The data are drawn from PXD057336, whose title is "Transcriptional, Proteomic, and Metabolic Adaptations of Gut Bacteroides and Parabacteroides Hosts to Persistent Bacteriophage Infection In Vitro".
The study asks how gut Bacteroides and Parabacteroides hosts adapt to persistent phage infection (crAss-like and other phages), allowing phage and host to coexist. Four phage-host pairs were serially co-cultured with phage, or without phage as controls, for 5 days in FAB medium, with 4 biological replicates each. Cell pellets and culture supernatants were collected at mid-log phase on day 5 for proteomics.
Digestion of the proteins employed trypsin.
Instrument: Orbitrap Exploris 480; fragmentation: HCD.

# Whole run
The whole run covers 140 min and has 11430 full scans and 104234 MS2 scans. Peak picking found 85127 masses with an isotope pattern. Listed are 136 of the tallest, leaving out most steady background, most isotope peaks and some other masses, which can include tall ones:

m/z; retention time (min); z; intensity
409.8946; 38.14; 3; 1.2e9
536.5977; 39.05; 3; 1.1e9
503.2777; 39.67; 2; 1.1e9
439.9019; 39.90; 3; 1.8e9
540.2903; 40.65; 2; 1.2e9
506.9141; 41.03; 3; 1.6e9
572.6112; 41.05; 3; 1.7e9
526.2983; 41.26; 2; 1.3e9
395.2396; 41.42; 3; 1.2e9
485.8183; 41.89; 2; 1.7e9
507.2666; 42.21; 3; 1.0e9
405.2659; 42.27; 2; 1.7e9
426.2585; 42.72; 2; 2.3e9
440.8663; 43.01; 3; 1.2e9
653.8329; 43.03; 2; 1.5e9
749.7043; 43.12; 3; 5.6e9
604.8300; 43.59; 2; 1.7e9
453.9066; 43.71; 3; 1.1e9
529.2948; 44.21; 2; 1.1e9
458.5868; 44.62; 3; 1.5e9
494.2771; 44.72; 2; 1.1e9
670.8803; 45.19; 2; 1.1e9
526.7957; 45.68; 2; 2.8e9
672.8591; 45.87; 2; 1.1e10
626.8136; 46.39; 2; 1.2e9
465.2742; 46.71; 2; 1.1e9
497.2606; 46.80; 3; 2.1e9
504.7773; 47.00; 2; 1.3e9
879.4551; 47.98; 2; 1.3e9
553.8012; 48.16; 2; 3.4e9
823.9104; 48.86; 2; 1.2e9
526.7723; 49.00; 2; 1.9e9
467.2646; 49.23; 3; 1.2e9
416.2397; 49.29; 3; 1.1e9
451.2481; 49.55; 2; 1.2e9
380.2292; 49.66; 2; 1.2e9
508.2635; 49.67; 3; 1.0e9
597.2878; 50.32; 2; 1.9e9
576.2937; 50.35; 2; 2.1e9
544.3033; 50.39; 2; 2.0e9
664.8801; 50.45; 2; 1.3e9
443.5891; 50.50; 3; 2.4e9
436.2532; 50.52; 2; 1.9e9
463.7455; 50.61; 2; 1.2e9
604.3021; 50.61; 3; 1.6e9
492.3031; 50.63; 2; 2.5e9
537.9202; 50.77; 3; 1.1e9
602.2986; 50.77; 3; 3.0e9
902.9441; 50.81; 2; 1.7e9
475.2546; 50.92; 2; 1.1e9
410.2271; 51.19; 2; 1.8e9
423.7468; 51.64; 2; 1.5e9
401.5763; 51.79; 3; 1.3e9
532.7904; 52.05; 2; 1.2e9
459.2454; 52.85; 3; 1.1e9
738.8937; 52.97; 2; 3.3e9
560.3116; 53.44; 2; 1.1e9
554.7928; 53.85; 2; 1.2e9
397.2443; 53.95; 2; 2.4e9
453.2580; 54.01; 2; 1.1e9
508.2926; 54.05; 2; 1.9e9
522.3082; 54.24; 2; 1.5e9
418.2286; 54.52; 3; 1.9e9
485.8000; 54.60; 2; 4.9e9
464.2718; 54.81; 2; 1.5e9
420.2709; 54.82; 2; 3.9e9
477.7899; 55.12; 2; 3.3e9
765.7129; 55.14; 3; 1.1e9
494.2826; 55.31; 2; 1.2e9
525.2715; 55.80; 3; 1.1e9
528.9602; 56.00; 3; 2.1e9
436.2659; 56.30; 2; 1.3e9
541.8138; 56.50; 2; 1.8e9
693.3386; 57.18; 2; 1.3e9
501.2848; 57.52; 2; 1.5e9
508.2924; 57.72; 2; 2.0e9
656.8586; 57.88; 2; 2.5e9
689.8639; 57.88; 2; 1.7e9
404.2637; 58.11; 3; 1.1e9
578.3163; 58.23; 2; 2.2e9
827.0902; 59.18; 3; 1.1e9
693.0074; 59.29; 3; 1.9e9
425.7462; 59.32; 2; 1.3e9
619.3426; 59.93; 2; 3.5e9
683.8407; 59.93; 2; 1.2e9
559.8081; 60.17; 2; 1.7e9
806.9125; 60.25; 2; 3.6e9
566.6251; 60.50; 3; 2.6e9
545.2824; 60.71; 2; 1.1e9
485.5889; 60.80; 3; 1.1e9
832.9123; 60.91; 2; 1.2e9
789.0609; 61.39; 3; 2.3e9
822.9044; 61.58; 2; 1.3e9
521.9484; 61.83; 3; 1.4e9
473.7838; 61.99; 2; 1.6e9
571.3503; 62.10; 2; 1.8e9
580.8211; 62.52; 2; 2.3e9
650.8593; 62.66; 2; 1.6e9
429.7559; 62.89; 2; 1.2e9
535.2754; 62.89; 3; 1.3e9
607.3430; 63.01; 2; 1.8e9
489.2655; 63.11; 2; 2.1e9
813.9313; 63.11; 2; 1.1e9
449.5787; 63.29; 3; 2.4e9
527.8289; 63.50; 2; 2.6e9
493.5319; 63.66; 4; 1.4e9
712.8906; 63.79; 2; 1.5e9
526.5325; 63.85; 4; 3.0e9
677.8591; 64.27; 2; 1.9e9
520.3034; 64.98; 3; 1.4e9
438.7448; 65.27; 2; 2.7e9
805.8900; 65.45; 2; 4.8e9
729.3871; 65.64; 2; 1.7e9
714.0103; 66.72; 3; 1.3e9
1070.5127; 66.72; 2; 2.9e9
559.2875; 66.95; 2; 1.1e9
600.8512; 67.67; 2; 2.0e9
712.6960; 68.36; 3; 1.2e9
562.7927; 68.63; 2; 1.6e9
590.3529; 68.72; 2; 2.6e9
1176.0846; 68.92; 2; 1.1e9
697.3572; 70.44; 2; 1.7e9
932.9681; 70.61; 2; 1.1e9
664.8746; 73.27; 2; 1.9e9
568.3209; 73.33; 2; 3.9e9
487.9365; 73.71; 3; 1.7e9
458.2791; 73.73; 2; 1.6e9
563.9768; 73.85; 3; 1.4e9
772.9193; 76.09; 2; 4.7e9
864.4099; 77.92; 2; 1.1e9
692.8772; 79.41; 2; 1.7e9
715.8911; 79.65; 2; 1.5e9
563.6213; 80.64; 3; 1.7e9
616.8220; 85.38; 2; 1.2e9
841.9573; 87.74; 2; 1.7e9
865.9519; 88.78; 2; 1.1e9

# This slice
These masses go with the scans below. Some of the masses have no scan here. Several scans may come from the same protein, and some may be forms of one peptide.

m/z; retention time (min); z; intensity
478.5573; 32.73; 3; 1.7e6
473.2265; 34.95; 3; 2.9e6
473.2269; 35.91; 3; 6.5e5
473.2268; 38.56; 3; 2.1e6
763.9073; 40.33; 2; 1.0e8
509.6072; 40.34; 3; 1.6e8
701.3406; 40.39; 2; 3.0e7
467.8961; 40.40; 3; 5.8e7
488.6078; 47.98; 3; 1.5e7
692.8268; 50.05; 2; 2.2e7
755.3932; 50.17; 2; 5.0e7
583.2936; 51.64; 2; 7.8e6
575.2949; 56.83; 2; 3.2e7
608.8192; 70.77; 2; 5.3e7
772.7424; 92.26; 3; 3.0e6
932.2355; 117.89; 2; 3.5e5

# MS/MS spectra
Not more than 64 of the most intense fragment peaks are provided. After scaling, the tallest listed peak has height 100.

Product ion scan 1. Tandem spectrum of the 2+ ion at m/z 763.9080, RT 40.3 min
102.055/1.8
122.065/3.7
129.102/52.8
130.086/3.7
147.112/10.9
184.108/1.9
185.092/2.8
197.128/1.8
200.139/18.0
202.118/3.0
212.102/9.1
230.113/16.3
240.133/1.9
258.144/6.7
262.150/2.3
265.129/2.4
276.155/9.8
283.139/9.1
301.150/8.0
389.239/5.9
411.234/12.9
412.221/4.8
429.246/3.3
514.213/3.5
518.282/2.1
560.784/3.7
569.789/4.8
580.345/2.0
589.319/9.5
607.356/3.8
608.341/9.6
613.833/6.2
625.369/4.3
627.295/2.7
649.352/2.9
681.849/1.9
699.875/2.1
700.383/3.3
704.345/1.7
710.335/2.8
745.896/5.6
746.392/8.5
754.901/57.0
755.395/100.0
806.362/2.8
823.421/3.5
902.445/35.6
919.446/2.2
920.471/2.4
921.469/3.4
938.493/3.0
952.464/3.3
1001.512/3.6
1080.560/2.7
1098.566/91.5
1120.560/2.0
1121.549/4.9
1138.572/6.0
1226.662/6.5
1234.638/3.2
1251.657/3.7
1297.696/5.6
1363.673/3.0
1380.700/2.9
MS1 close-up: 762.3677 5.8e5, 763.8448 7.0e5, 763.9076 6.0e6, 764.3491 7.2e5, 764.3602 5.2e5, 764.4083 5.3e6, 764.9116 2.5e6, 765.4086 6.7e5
Peak labels:
| m/z | ion |
|---|---|
| 147.11 | y1 +K |
| 276.16 | y2 +E |
| 389.24 | y3 +I |
| 518.28 | y4 +E |
| 589.32 | y5 +A |
| 704.35 | y6 +D |
| 902.45 | y8 +PT |
| 1001.51 | y9 +V |
| 1098.57 | y10 +P |
| 1226.66 | y11 +K |
| 613.83 | y11 2+ |
| 1297.70 | y12 +A |
| 649.35 | y12 2+ |
| 699.88 | y13 2+ +T |
| 230.11 | b2 +QT |
| 301.15 | b3 +A |
| 429.25 | b4 +K |
| 625.37 | b6 +PV |
| 938.49 | b9 +PTD |
| 1138.57 | b11 +AE |
| 569.79 | b11 2+ |
| 1251.66 | b12 +I |
| 1380.70 | b13 +E |
| 129.10 | y1-H2O |
| 130.09 | y1-NH3 |
| 258.14 | y2-H2O |
| 1080.56 | y10-H2O |
| 212.10 | b2-H2O |
| 283.14 | b3-H2O |
| 411.23 | b4-H2O |
| 412.22 | b4-NH3 |
| 607.36 | b6-H2O |
| 608.34 | b6-NH3 |
| 921.47 | b9-NH3 |
| 1120.56 | b11-H2O |
| 1121.55 | b11-NH3 |
| 560.78 | b11-H2O 2+ |
| 1234.64 | b12-NH3 |
| 1363.67 | b13-NH3 |
| 681.85 | b13-H2O 2+ |
| 202.12 | a2 |
| 754.90 | prec-H2O 2+ |
| 755.40 | prec-NH3 2+ |
| 197.13 | int(PV) |
| 200.14 | int(AK) |
| 514.21 | int(PTDAE) |
| 627.30 | int(PTDAEI) |
| 102.06 | Imm-E |
| 700.38 | y13 2+ 13C |
Candidate: QTAKPVPTDAEIEK
Est. probability: 99%
Lower-ranked matches: none found
Protein: DUF4890 domain-containing protein (BILFYP9_02388, A0A6N2V195, Bacteroides intestinalis)

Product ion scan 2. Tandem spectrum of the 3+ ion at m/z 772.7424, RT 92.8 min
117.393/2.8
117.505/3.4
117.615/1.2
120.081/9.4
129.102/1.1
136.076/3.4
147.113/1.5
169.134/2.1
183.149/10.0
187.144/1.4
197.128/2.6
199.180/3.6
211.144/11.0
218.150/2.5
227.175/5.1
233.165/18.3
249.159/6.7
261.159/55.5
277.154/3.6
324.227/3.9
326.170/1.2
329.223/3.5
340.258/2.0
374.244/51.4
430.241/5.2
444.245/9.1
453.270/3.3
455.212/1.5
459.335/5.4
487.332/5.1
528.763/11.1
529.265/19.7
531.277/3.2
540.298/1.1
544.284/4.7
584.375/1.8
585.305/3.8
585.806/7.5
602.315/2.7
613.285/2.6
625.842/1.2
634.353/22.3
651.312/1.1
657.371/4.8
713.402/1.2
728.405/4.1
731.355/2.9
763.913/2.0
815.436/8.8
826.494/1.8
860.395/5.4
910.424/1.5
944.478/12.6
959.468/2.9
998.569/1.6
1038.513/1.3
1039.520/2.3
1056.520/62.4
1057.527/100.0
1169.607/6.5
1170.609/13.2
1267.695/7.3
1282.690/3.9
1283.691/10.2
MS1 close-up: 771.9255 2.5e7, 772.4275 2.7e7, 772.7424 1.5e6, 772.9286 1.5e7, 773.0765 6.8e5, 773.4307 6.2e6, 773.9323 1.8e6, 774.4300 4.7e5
Peak labels: no ion series assigned
Candidate: unassigned

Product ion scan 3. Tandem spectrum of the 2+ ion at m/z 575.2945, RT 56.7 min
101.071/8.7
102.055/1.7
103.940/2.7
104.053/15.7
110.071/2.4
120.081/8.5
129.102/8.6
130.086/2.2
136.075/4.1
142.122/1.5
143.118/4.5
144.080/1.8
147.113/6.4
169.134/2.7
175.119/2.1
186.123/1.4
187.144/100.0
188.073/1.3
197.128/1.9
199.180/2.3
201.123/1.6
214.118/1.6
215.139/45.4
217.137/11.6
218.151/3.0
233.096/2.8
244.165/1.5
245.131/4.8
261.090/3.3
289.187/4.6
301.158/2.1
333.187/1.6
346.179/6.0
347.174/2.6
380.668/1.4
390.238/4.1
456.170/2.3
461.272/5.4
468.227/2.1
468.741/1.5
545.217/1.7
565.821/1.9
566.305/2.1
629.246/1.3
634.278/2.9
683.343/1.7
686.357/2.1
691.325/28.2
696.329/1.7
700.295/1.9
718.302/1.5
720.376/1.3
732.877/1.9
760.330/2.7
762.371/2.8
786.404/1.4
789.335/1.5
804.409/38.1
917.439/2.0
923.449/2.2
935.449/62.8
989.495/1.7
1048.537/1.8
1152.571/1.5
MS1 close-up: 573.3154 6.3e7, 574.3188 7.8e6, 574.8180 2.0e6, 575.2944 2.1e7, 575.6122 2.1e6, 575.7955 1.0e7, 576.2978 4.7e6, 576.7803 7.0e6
Peak labels:
| m/z | ion |
|---|---|
| 147.11 | y1 +K |
| 218.15 | y2 +A |
| 289.19 | y3 +A |
| 390.24 | y4 +T |
| 461.27 | y5 +A |
| 691.33 | y7 +DD |
| 804.41 | y8 +L |
| 935.45 | y9 +M |
| 468.23 | y9 2+ |
| 1048.54 | y10 +L |
| 215.14 | b2 +TL |
| 346.18 | b3 +M |
| 129.10 | y1-H2O |
| 130.09 | y1-NH3 |
| 201.12 | y2-NH3 |
| 786.40 | y8-H2O |
| 917.44 | y9-H2O |
| 197.13 | b2-H2O |
| 187.14 | a2 |
| 217.14 | int(LM-CO) |
| 245.13 | int(LM) |
| 104.05 | Imm-M |
Candidate: TLMLDDATAAK
Est. probability: 99%
Lower-ranked matches: none found
Protein: DUF4890 domain-containing protein (BILFYP9_02388, A0A6N2V195, Bacteroides intestinalis)

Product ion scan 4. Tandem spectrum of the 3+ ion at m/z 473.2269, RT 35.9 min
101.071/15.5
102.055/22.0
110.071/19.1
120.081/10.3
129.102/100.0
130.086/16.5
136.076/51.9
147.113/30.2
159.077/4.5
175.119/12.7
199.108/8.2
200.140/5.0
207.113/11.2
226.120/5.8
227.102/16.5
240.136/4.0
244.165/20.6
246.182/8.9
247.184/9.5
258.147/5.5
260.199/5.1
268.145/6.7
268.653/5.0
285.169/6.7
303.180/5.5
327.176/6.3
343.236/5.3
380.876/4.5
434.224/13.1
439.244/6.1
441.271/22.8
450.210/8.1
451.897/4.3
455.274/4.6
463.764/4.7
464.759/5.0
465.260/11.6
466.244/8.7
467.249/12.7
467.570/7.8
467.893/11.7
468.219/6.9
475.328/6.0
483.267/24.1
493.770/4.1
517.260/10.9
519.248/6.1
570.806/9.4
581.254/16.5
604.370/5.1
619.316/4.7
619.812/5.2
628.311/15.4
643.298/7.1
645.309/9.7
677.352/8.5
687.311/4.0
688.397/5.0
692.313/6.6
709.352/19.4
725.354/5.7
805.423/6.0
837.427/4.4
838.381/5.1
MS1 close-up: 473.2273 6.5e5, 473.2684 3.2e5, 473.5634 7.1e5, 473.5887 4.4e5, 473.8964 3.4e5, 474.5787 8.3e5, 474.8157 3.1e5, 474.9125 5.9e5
Peak labels:
| m/z | ion |
|---|---|
| 175.12 | y1 +R |
| 303.18 | y2 +Q |
| 434.22 | y3 +M |
| 581.25 | y4 +M[Oxidation] |
| 645.31 | y10 2+ |
| 285.17 | b2 +QR |
| 483.27 | b4 +PT |
| 709.35 | b6 +PE |
| 837.43 | b7 +Q |
| 517.26 | y4-CH4SO |
| 268.15 | b2-NH3 |
| 465.26 | b4-H2O |
| 466.24 | b4-NH3 |
| 101.07 | a1 |
| 455.27 | a4 |
| 451.90 | prec-CH4SO 3+ |
| 102.06 | Imm-E |
Candidate: QRPTPEQM[Oxidation]MQR
Est. probability: 55%
Lower-ranked matches: QRPTPEQMM[Oxidation]QR - 45%
The doubt is over which residue is modified.
Protein: DUF4890 domain-containing protein (BILFYP9_02388, A0A6N2V195, Bacteroides intestinalis)

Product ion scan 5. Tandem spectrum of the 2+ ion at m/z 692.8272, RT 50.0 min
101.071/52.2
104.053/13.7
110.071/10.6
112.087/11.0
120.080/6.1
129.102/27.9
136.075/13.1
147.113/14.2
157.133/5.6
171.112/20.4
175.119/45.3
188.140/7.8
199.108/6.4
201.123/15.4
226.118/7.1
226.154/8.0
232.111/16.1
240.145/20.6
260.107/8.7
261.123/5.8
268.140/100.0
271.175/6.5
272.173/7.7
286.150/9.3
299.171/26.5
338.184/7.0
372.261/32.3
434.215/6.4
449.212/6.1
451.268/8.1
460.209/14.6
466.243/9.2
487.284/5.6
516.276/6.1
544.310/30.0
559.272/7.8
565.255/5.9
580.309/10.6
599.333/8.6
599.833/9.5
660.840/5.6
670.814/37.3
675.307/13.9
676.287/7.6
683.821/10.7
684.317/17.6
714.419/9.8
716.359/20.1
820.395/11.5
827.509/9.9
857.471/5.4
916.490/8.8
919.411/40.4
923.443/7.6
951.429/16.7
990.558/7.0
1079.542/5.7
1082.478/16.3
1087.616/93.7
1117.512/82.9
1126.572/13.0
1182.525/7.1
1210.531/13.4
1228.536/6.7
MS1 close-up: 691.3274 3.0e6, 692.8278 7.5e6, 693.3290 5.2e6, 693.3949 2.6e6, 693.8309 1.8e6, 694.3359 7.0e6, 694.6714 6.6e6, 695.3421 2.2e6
Peak labels:
| m/z | ion |
|---|---|
| 175.12 | y1 +R |
| 434.22 | y3 +MQ |
| 565.26 | y4 +M |
| 919.41 | y7 +PEQ |
| 460.21 | y7 2+ |
| 1117.51 | y9 +PT |
| 268.14 | b2 +[Gln->pyro-Glu]-QR |
| 466.24 | b4 +PT |
| 820.40 | b7 +PEQ |
| 951.43 | b8 +M |
| 1082.48 | b9 +M |
| 1210.53 | b10 +Q |
| 286.15 | y2-NH3 |
| 676.29 | y5-NH3 |
| 449.21 | b4-NH3 |
| 675.31 | b6-NH3 |
| 240.15 | a2 |
| 923.44 | a8 |
| 683.82 | prec-H2O 2+ |
| 684.32 | prec-NH3 2+ |
| 171.11 | int(PT-CO) |
| 199.11 | int(PT) |
| 232.11 | int(QM-CO) |
| 260.11 | int(QM) |
| 101.07 | Imm-Q |
| 104.05 | Imm-M |
| 112.09 | Imm-R-NH3 |
Candidate: [Gln->pyro-Glu]-QRPTPEQMMQR
Est. probability: 99%
Lower-ranked matches: none found
Protein: DUF4890 domain-containing protein (BILFYP9_02388, A0A6N2V195, Bacteroides intestinalis)

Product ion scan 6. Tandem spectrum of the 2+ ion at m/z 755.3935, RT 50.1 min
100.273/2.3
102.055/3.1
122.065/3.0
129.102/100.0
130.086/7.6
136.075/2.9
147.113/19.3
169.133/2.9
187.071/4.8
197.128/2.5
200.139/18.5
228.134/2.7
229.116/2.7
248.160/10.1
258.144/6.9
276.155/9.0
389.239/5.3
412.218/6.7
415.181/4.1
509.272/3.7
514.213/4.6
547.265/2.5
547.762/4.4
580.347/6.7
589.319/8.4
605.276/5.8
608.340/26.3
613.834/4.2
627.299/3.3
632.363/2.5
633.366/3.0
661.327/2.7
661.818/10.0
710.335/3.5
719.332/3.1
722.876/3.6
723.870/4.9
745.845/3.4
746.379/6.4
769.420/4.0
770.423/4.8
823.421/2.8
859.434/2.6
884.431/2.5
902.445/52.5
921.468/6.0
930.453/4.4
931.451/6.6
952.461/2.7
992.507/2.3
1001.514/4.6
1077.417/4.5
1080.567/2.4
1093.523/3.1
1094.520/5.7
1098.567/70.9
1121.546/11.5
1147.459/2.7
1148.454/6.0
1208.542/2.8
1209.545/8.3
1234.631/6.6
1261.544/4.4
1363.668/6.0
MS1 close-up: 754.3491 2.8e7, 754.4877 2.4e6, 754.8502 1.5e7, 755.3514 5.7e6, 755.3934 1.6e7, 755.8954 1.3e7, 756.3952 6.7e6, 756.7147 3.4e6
Compared with scan 1, the neutral mass is about 17.03 Da lighter. The peaks in common include scan 1's y1, y2, y3, y5, y8, y9, y10 and y11 2+. Moved by the same mass: scan 1's b4 to 412.22, b6 to 608.34, b9 to 921.47, b11 to 1121.55, b12 to 1234.63.
Peak labels:
| m/z | ion |
|---|---|
| 147.11 | y1 +K |
| 276.16 | y2 +E |
| 389.24 | y3 +I |
| 589.32 | y5 +AE |
| 902.45 | y8 +PTD |
| 1001.51 | y9 +V |
| 1098.57 | y10 +P |
| 613.83 | y11 2+ +K |
| 412.22 | b4 |
| 509.27 | b5 +P |
| 608.34 | b6 +V |
| 921.47 | b9 +PTD |
| 992.51 | b10 +A |
| 1121.55 | b11 +E |
| 1234.63 | b12 +I |
| 1363.67 | b13 +E |
| 129.10 | y1-H2O |
| 130.09 | y1-NH3 |
| 258.14 | y2-H2O |
| 884.43 | y8-H2O |
| 580.35 | a6 |
| 169.13 | int(PV-CO) |
| 187.07 | int(DA) |
| 197.13 | int(PV) |
| 200.14 | int(AK) |
| 514.21 | int(PTDAE) |
| 627.30 | int(PTDAEI) |
| 102.06 | Imm-E |
Candidate: [Gln->pyro-Glu]-QTAKPVPTDAEIEK
Est. probability: 99%
Lower-ranked matches: none found
Protein: DUF4890 domain-containing protein (BILFYP9_02388, A0A6N2V195, Bacteroides intestinalis)

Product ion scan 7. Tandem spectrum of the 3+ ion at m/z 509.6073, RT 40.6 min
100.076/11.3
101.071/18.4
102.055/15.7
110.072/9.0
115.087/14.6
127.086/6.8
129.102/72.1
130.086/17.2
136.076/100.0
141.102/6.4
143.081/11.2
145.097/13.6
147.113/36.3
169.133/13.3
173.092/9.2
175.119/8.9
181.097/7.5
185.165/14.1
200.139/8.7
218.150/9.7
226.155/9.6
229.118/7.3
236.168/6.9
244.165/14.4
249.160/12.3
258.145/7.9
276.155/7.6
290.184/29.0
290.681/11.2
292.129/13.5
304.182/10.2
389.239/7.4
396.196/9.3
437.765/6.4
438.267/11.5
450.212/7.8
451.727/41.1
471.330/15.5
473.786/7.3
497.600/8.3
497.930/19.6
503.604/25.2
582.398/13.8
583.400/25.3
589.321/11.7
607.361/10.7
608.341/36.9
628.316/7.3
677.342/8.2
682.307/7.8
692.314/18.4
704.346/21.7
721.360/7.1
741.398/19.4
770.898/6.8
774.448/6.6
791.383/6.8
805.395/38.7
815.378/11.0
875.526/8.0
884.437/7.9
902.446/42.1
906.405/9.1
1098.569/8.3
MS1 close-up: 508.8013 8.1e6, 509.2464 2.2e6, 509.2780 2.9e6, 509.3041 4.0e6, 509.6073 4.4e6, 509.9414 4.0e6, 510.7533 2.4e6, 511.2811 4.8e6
Same neutral mass as scan 1, at another charge and at about the same time. Recurring here: scan 1's y1, y2, y3, y5, y6, y8 and y10.
Peak labels:
| m/z | ion |
|---|---|
| 147.11 | y1 +K |
| 276.16 | y2 +E |
| 389.24 | y3 +I |
| 589.32 | y5 +AE |
| 704.35 | y6 +D |
| 805.40 | y7 +T |
| 902.45 | y8 +P |
| 451.73 | y8 2+ |
| 1098.57 | y10 +PV |
| 129.10 | y1-H2O |
| 130.09 | y1-NH3 |
| 258.15 | y2-H2O |
| 884.44 | y8-H2O |
| 607.36 | b6-H2O |
| 608.34 | b6-NH3 |
| 304.18 | b6-H2O 2+ |
| 101.07 | a1 |
| 503.60 | prec-H2O 3+ |
| 102.06 | Imm-E |
Candidate: QTAKPVPTDAEIEK
Est. probability: 99%
Lower-ranked matches: none found
Protein: DUF4890 domain-containing protein (BILFYP9_02388, A0A6N2V195, Bacteroides intestinalis)

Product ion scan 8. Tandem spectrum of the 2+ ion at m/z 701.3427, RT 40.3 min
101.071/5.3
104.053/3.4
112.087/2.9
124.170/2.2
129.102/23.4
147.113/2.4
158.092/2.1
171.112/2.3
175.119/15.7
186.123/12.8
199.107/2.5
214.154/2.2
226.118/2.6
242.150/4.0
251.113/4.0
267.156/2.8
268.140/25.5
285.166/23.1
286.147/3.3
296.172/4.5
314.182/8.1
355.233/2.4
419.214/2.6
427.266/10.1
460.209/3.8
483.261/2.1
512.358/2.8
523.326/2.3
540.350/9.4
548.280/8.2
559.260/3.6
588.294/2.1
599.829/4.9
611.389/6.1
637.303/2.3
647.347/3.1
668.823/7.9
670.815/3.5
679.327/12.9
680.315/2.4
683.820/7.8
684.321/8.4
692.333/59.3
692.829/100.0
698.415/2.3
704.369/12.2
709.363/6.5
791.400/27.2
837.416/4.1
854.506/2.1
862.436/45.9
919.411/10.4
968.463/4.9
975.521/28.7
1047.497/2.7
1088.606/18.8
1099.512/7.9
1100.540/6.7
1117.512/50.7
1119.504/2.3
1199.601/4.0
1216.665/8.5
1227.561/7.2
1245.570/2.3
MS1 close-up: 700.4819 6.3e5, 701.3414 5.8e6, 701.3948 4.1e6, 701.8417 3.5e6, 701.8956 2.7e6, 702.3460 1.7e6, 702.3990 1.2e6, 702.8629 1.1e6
Compared with scan 5, this peptide measures about 17.03 Da heavier. Shared peaks include scan 5's y1, y7, y7 2+ and y9. Moved by the same mass: that scan's b2 to 285.17, b7 to 837.42, b8 to 968.46, b10 to 1227.56.
Peak labels:
| m/z | ion |
|---|---|
| 175.12 | y1 +R |
| 919.41 | y7 |
| 460.21 | y7 2+ |
| 1117.51 | y9 +PT |
| 559.26 | y9 2+ |
| 285.17 | b2 +QR |
| 709.36 | b6 |
| 837.42 | b7 +Q |
| 419.21 | b7 2+ |
| 968.46 | b8 +M |
| 1227.56 | b10 +MQ |
| 158.09 | y1-NH3 |
| 267.16 | b2-H2O |
| 268.14 | b2-NH3 |
| 101.07 | a1 |
| 692.33 | prec-H2O 2+ |
| 692.83 | prec-NH3 2+ |
| 171.11 | int(PT-CO) |
| 199.11 | int(PT) |
| 104.05 | Imm-M |
| 112.09 | Imm-R-NH3 |
Candidate: QRPTPEQMMQR
Est. probability: 99%
Lower-ranked matches: none found
Protein: DUF4890 domain-containing protein (BILFYP9_02388, A0A6N2V195, Bacteroides intestinalis)
Apparently also in the isolation window: GKQLLASGVGQTSR (2+), giving b2 186.12, b3 314.18, b4 427.27, b5 540.35, y5 548.28, b6 611.39, y6 647.35, b7 698.42, y7 704.37, y8 791.40, b9 854.51, y9 862.44, y10 975.52, y11 1088.61, y12 1216.67

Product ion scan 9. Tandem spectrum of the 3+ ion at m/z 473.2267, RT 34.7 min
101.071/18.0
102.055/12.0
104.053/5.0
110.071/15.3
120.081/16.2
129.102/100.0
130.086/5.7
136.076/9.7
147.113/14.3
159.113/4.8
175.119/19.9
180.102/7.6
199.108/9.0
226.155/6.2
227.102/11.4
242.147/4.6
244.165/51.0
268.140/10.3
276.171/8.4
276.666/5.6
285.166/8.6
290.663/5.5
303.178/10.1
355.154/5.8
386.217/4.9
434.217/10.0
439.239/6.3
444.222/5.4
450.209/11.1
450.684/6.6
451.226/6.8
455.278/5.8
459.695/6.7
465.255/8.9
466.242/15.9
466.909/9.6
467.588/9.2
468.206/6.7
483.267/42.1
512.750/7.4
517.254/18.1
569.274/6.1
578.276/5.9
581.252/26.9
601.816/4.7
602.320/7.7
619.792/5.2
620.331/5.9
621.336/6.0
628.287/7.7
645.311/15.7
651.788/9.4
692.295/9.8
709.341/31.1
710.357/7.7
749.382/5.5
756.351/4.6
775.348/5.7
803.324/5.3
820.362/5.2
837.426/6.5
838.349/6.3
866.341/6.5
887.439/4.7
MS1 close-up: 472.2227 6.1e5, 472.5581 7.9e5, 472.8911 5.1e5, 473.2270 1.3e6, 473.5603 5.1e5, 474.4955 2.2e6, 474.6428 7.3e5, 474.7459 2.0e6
Relative to scan 8, this peptide measures about 15.99 Da heavier. Shared peaks include scan 8's b2, b7 and y1. Moved by the same mass, divided by the ion's charge: that scan's y7 2+ to 468.21.
Peak labels:
| m/z | ion |
|---|---|
| 175.12 | y1 +R |
| 303.18 | y2 +Q |
| 434.22 | y3 +M |
| 581.25 | y4 +M[Oxidation] |
| 355.15 | y5 2+ +Q |
| 838.35 | y6 +E |
| 468.21 | y7 2+ +P |
| 645.31 | y10 2+ +RPT |
| 285.17 | b2 +QR |
| 483.27 | b4 +PT |
| 290.66 | b5 2+ +P |
| 837.43 | b7 +EQ |
| 517.25 | y4-CH4SO |
| 459.70 | y7-NH3 2+ |
| 268.14 | b2-NH3 |
| 465.26 | b4-H2O |
| 466.24 | b4-NH3 |
| 101.07 | a1 |
| 709.34 | prec 2+ |
| 102.06 | Imm-E |
| 104.05 | Imm-M |
Candidate: QRPTPEQM[Oxidation]MQR
Est. probability: 65%
Lower-ranked matches: QRPTPEQMM[Oxidation]QR - 35%
The doubt is over which residue is modified.
Protein: DUF4890 domain-containing protein (BILFYP9_02388, A0A6N2V195, Bacteroides intestinalis)

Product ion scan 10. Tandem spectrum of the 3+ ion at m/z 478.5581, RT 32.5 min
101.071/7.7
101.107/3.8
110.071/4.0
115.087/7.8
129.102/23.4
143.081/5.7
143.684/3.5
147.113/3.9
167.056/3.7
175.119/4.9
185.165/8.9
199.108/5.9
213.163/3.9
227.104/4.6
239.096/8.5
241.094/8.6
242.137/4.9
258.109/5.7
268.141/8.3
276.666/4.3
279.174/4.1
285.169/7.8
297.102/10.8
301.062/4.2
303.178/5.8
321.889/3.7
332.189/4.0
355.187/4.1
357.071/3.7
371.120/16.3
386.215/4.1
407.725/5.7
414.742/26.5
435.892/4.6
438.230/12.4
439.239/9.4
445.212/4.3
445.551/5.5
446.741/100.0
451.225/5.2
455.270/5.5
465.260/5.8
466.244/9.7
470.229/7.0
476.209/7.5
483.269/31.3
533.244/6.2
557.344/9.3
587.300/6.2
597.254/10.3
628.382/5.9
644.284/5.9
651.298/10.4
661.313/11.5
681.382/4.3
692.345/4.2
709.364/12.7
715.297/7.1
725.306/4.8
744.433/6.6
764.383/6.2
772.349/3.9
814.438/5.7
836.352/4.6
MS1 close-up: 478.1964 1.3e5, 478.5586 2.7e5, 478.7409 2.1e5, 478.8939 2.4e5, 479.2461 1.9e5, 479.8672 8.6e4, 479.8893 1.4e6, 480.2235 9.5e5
Against scan 8, the neutral mass is about 31.98 Da heavier. The peaks in common include that scan's b2, b6 and y1. Moved by the same mass, divided by the ion's charge: that scan's y7 2+ to 476.21.
Peak labels:
| m/z | ion |
|---|---|
| 175.12 | y1 +R |
| 303.18 | y2 +Q |
| 597.25 | y4 +M[Oxidation]M[Oxidation] |
| 725.31 | y5 +Q |
| 476.21 | y7 2+ +PE |
| 285.17 | b2 +QR |
| 483.27 | b4 +PT |
| 242.14 | b4 2+ |
| 709.36 | b6 +PE |
| 355.19 | b6 2+ |
| 386.22 | y3-CH4SO |
| 661.31 | y5-CH4SO |
| 836.35 | y6-H2O |
| 268.14 | b2-NH3 |
| 465.26 | b4-H2O |
| 466.24 | b4-NH3 |
| 692.35 | b6-NH3 |
| 101.07 | a1 |
| 455.27 | a4 |
Candidate: QRPTPEQM[Oxidation]M[Oxidation]QR
Est. probability: 99%
Lower-ranked matches: none found
Protein: DUF4890 domain-containing protein (BILFYP9_02388, A0A6N2V195, Bacteroides intestinalis)

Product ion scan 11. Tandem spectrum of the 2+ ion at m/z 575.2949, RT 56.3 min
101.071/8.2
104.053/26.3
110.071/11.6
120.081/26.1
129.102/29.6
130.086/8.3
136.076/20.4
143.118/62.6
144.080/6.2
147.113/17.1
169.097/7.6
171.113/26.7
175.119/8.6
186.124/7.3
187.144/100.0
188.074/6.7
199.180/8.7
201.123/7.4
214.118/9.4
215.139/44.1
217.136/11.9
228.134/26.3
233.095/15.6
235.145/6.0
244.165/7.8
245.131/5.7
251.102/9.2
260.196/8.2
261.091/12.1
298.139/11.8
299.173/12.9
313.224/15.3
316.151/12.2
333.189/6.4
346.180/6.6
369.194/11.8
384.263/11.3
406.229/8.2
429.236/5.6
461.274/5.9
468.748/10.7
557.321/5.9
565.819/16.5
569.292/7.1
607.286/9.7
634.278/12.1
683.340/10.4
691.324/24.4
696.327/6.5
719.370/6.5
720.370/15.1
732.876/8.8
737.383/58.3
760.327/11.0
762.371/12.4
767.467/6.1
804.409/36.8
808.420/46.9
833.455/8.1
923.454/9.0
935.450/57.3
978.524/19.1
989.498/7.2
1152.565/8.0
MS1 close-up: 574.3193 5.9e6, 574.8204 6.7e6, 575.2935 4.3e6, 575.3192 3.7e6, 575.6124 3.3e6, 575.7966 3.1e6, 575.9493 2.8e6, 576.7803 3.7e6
Same precursor as scan 3 and at about the same time. Shared peaks include scan 3's b2, b3, y1, y5, y7, y8 and y9.
Peak labels:
| m/z | ion |
|---|---|
| 147.11 | y1 +K |
| 461.27 | y5 |
| 691.32 | y7 +DD |
| 804.41 | y8 +L |
| 935.45 | y9 +M |
| 215.14 | b2 +TL |
| 346.18 | b3 +M |
| 129.10 | y1-H2O |
| 130.09 | y1-NH3 |
| 201.12 | y2-NH3 |
| 187.14 | a2 |
| 104.05 | Imm-M |
Candidate: TLMLDDATAAK
Est. probability: 99%
Lower-ranked matches: none found
Protein: DUF4890 domain-containing protein (BILFYP9_02388, A0A6N2V195, Bacteroides intestinalis)
Apparently also in the isolation window: MEVNVYNIKGEDTGR (3+), giving y1 175.12, b2 261.09, y3 333.19, y6 634.28, y7 762.37, y9 989.50, y10 1152.57

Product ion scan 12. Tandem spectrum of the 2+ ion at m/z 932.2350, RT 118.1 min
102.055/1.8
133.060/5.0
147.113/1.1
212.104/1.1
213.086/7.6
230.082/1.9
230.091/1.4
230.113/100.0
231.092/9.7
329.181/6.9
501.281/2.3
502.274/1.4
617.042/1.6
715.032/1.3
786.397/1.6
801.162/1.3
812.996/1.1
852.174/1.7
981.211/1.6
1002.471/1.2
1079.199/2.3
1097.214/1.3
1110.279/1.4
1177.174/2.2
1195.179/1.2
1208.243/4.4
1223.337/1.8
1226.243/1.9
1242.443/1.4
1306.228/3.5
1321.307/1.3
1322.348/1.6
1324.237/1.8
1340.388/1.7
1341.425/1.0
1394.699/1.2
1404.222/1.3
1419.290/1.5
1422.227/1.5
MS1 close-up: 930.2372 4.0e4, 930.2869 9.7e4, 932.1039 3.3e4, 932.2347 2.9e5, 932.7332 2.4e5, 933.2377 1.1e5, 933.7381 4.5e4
Peak labels: no ion series assigned
Candidate: no peptide assigned

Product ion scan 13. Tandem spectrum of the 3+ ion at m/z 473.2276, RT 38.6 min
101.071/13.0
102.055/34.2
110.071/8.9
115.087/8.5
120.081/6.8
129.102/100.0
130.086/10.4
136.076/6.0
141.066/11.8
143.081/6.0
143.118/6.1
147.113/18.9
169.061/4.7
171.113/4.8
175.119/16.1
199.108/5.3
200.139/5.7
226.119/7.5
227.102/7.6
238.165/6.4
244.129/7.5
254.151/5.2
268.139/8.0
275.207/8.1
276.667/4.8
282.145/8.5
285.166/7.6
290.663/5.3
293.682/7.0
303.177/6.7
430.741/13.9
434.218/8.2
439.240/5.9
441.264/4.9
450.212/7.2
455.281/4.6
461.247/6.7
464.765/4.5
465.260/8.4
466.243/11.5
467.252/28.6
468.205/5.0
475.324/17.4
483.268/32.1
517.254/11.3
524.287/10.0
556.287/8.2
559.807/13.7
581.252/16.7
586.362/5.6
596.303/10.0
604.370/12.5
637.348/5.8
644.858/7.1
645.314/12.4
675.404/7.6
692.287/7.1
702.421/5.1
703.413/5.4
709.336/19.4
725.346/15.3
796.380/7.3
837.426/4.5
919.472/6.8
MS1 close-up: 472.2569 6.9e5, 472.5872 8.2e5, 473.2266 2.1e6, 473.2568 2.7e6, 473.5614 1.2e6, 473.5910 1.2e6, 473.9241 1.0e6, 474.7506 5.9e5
Relative to scan 10, the neutral mass is about 15.99 Da lighter. The peaks in common include that scan's b2, b4, y1 and y2. Moved by the same mass, divided by the ion's charge: scan 10's y4 to 581.25, y7 2+ to 468.21.
Peak labels:
| m/z | ion |
|---|---|
| 175.12 | y1 +R |
| 303.18 | y2 +Q |
| 450.21 | y3 +M[Oxidation] |
| 581.25 | y4 +M |
| 468.21 | y7 2+ +PEQ |
| 645.31 | y10 2+ +RPT |
| 285.17 | b2 +QR |
| 483.27 | b4 +PT |
| 290.66 | b5 2+ +P |
| 837.43 | b7 +EQ |
| 517.25 | y4-CH4SO |
| 692.29 | y5-NH3 |
| 268.14 | b2-NH3 |
| 465.26 | b4-H2O |
| 466.24 | b4-NH3 |
| 282.15 | b5-NH3 2+ |
| 101.07 | a1 |
| 709.34 | prec 2+ |
| 102.06 | Imm-E |
Candidate: QRPTPEQMM[Oxidation]QR
Est. probability: 60%
Lower-ranked matches: QRPTPEQM[Oxidation]MQR - 40%
The doubt is over which residue is modified.
Protein: DUF4890 domain-containing protein (BILFYP9_02388, A0A6N2V195, Bacteroides intestinalis)

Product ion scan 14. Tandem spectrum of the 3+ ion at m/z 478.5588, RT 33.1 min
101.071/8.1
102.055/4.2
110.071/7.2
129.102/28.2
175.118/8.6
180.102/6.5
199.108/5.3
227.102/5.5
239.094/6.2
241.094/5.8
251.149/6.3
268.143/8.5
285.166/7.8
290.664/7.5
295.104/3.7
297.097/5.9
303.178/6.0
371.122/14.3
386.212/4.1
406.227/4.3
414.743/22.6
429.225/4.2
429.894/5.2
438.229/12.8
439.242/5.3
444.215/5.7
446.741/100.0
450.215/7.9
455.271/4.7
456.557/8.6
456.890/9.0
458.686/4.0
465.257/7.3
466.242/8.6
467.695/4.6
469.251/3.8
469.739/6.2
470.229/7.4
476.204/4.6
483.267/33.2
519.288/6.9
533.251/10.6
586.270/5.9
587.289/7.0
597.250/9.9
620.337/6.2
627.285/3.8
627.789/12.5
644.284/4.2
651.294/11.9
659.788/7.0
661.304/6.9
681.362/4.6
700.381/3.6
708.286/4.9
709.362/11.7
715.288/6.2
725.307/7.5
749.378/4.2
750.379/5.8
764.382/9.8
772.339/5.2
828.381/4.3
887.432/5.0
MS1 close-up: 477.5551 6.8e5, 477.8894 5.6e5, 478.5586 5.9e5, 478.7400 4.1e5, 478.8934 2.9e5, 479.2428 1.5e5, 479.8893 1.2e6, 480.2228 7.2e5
The same precursor as scan 10. Shared peaks include that scan's b2, b4, b6, y1, y2, y4, y5 and y7 2+.
Peak labels:
| m/z | ion |
|---|---|
| 175.12 | y1 +R |
| 303.18 | y2 +Q |
| 450.22 | y3 +M[Oxidation] |
| 597.25 | y4 +M[Oxidation] |
| 725.31 | y5 +Q |
| 476.20 | y7 2+ +PE |
| 285.17 | b2 +QR |
| 483.27 | b4 +PT |
| 290.66 | b5 2+ +P |
| 709.36 | b6 +E |
| 386.21 | y3-CH4SO |
| 533.25 | y4-CH4SO |
| 661.30 | y5-CH4SO |
| 708.29 | y5-NH3 |
| 467.70 | y7-NH3 2+ |
| 268.14 | b2-NH3 |
| 465.26 | b4-H2O |
| 466.24 | b4-NH3 |
| 101.07 | a1 |
| 455.27 | a4 |
| 102.06 | Imm-E |
Candidate: QRPTPEQM[Oxidation]M[Oxidation]QR
Est. probability: 99%
Lower-ranked matches: none found
Protein: DUF4890 domain-containing protein (BILFYP9_02388, A0A6N2V195, Bacteroides intestinalis)

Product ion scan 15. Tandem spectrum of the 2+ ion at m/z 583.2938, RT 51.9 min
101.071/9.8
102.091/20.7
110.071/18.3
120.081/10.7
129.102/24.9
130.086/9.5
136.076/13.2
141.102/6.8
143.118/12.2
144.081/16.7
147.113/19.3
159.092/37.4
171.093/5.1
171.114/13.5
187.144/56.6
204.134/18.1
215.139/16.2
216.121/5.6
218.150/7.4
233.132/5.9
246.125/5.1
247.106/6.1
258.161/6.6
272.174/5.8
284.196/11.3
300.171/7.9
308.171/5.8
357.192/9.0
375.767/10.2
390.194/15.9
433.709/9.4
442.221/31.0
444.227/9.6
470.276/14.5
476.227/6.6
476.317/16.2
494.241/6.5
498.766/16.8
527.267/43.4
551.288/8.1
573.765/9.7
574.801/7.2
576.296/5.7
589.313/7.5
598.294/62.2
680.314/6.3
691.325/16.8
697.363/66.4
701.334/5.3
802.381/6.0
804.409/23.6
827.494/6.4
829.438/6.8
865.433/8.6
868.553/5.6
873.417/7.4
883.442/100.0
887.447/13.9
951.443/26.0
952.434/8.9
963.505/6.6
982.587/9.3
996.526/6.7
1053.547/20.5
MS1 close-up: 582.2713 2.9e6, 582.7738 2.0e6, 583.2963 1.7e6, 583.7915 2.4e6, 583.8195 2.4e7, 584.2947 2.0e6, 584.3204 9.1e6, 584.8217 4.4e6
Against scan 11, this peptide measures about 16.00 Da heavier. Recurring here: scan 11's b2, y1, y7 and y8. Shifted by that mass: scan 11's y9 to 951.44.
Peak labels:
| m/z | ion |
|---|---|
| 147.11 | y1 +K |
| 218.15 | y2 +A |
| 576.30 | y6 |
| 691.33 | y7 +D |
| 804.41 | y8 +L |
| 951.44 | y9 +M[Oxidation] |
| 476.23 | y9 2+ |
| 215.14 | b2 +TL |
| 129.10 | y1-H2O |
| 130.09 | y1-NH3 |
| 887.45 | y9-CH4SO |
| 444.23 | y9-CH4SO 2+ |
| 187.14 | a2 |
Candidate: TLM[Oxidation]LDDATAAK
Est. probability: 99%
Lower-ranked matches: none found
Protein: DUF4890 domain-containing protein (BILFYP9_02388, A0A6N2V195, Bacteroides intestinalis)
Apparently also in the isolation window: LGIWVAHGEGK (2+), giving b2 171.11, y2 204.13, b3 284.20, b4 470.28, y6 598.29, y7 697.36, y8 883.44, b9 963.51, y9 996.53, y10 1053.55

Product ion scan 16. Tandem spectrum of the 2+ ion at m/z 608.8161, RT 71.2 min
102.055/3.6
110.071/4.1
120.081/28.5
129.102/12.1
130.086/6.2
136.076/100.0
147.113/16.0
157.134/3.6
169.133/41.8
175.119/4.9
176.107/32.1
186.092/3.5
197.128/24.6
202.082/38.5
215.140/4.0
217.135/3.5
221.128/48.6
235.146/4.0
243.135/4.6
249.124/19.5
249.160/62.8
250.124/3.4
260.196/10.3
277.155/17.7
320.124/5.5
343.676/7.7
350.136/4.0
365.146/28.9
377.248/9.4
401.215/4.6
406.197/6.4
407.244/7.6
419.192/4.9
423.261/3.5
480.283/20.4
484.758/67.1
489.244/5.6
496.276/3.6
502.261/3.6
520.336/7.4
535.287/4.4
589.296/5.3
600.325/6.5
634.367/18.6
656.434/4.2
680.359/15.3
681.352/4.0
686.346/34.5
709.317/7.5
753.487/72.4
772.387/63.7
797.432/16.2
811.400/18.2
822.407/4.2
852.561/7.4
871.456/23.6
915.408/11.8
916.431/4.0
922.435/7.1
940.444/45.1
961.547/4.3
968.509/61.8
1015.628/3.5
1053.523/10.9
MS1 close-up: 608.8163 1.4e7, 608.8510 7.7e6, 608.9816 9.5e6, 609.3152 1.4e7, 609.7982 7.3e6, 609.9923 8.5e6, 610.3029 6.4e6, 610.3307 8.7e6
Peak labels:
| m/z | ion |
|---|---|
| 147.11 | y1 +K |
| 260.20 | y2 +L |
| 423.26 | y3 +Y |
| 480.28 | y4 +G |
| 772.39 | y6 +YE |
| 871.46 | y7 +V |
| 968.51 | y8 +P |
| 484.76 | y8 2+ |
| 535.29 | y9 2+ +T |
| 249.12 | b2 +FT |
| 129.10 | y1-H2O |
| 130.09 | y1-NH3 |
| 221.13 | a2 |
| 169.13 | int(PV-CO) |
| 197.13 | int(PV) |
| 249.16 | int(YL-CO) |
| 277.16 | int(YL) |
| 350.14 | int(YEG) |
| 709.32 | int(PVYEGY) |
| 102.06 | Imm-E |
| 120.08 | Imm-F |
| 136.08 | Imm-Y |
Candidate: FTPVYEGYLK
Est. probability: 99%
Lower-ranked matches: none found
Protein: DUF4890 domain-containing protein (BILFYP9_02388, A0A6N2V195, Bacteroides intestinalis)
Apparently also in the isolation window: HLGVLNYLNDPSTPER (3+), giving y1 175.12, y3 401.22, y4 502.26, y5 589.30, b6 634.37, y6 686.35, b7 797.43

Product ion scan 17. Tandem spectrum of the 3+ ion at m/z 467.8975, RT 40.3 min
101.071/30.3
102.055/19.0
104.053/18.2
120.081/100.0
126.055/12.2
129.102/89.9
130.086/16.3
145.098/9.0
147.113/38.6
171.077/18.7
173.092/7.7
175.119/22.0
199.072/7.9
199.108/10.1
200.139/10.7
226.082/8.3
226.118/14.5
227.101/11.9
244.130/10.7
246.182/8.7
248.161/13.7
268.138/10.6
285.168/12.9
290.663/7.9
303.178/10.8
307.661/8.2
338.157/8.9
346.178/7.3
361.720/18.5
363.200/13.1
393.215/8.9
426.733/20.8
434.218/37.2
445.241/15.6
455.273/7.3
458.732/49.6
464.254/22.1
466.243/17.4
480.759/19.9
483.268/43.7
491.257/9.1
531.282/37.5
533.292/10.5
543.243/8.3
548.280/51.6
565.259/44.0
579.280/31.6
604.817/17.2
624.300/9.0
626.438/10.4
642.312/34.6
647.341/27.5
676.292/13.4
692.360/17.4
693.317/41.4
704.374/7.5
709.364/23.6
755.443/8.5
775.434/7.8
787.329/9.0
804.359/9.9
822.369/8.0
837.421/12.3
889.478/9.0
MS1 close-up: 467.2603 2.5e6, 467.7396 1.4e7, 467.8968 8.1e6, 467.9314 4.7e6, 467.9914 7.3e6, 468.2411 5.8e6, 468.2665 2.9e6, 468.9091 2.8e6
The same neutral mass as scan 8, in a different charge state and at about the same time. Recurring here: that scan's b2, b6, b7 and y1.
Peak labels:
| m/z | ion |
|---|---|
| 175.12 | y1 +R |
| 303.18 | y2 +Q |
| 434.22 | y3 +M |
| 565.26 | y4 +M |
| 693.32 | y5 +Q |
| 285.17 | b2 +QR |
| 483.27 | b4 +PT |
| 290.66 | b5 2+ +P |
| 709.36 | b6 +E |
| 837.42 | b7 +Q |
| 676.29 | y5-NH3 |
| 268.14 | b2-NH3 |
| 466.24 | b4-NH3 |
| 346.18 | b6-H2O 2+ |
| 101.07 | a1 |
| 455.27 | a4 |
| 102.06 | Imm-E |
| 104.05 | Imm-M |
Candidate: QRPTPEQMMQR
Est. probability: 99%
Lower-ranked matches: none found
Protein: DUF4890 domain-containing protein (BILFYP9_02388, A0A6N2V195, Bacteroides intestinalis)
Apparently also in the isolation window: QNLDAM[Oxidation]VK (2+), giving y1 147.11, y2 246.18, y3 393.22, y4 464.25, y5 579.28, y6 692.36

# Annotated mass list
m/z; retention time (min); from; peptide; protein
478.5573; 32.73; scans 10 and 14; QRPTPEQM[Oxidation]M[Oxidation]QR; DUF4890 domain-containing protein (A0A6N2V195)
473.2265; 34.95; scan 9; QRPTPEQM[Oxidation]MQR (site uncertain); DUF4890 domain-containing protein (A0A6N2V195)
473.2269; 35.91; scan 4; QRPTPEQM[Oxidation]MQR (site uncertain); DUF4890 domain-containing protein (A0A6N2V195)
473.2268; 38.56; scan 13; QRPTPEQMM[Oxidation]QR (site uncertain); DUF4890 domain-containing protein (A0A6N2V195)
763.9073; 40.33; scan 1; QTAKPVPTDAEIEK; DUF4890 domain-containing protein (A0A6N2V195)
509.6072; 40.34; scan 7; QTAKPVPTDAEIEK; DUF4890 domain-containing protein (A0A6N2V195)
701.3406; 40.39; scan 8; QRPTPEQMMQR; DUF4890 domain-containing protein (A0A6N2V195)
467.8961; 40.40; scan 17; QRPTPEQMMQR; DUF4890 domain-containing protein (A0A6N2V195)
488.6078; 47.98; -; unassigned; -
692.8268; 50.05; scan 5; [Gln->pyro-Glu]-QRPTPEQMMQR; DUF4890 domain-containing protein (A0A6N2V195)
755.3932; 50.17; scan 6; [Gln->pyro-Glu]-QTAKPVPTDAEIEK; DUF4890 domain-containing protein (A0A6N2V195)
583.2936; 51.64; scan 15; TLM[Oxidation]LDDATAAK; DUF4890 domain-containing protein (A0A6N2V195)
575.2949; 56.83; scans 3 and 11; TLMLDDATAAK; DUF4890 domain-containing protein (A0A6N2V195)
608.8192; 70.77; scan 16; FTPVYEGYLK; DUF4890 domain-containing protein (A0A6N2V195)
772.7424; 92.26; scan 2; unassigned; -
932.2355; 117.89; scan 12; unassigned; -

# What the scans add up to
- Scans 1, 3, 4, 5, 6, 7, 8, 9, 10, 11, 13, 14, 15, 16 and 17: 4 peptides of DUF4890 domain-containing protein (BILFYP9_02388, A0A6N2V195, Bacteroides intestinalis). These scans cover residues 32-42, 50-70 and 93-106 of its 180 residues.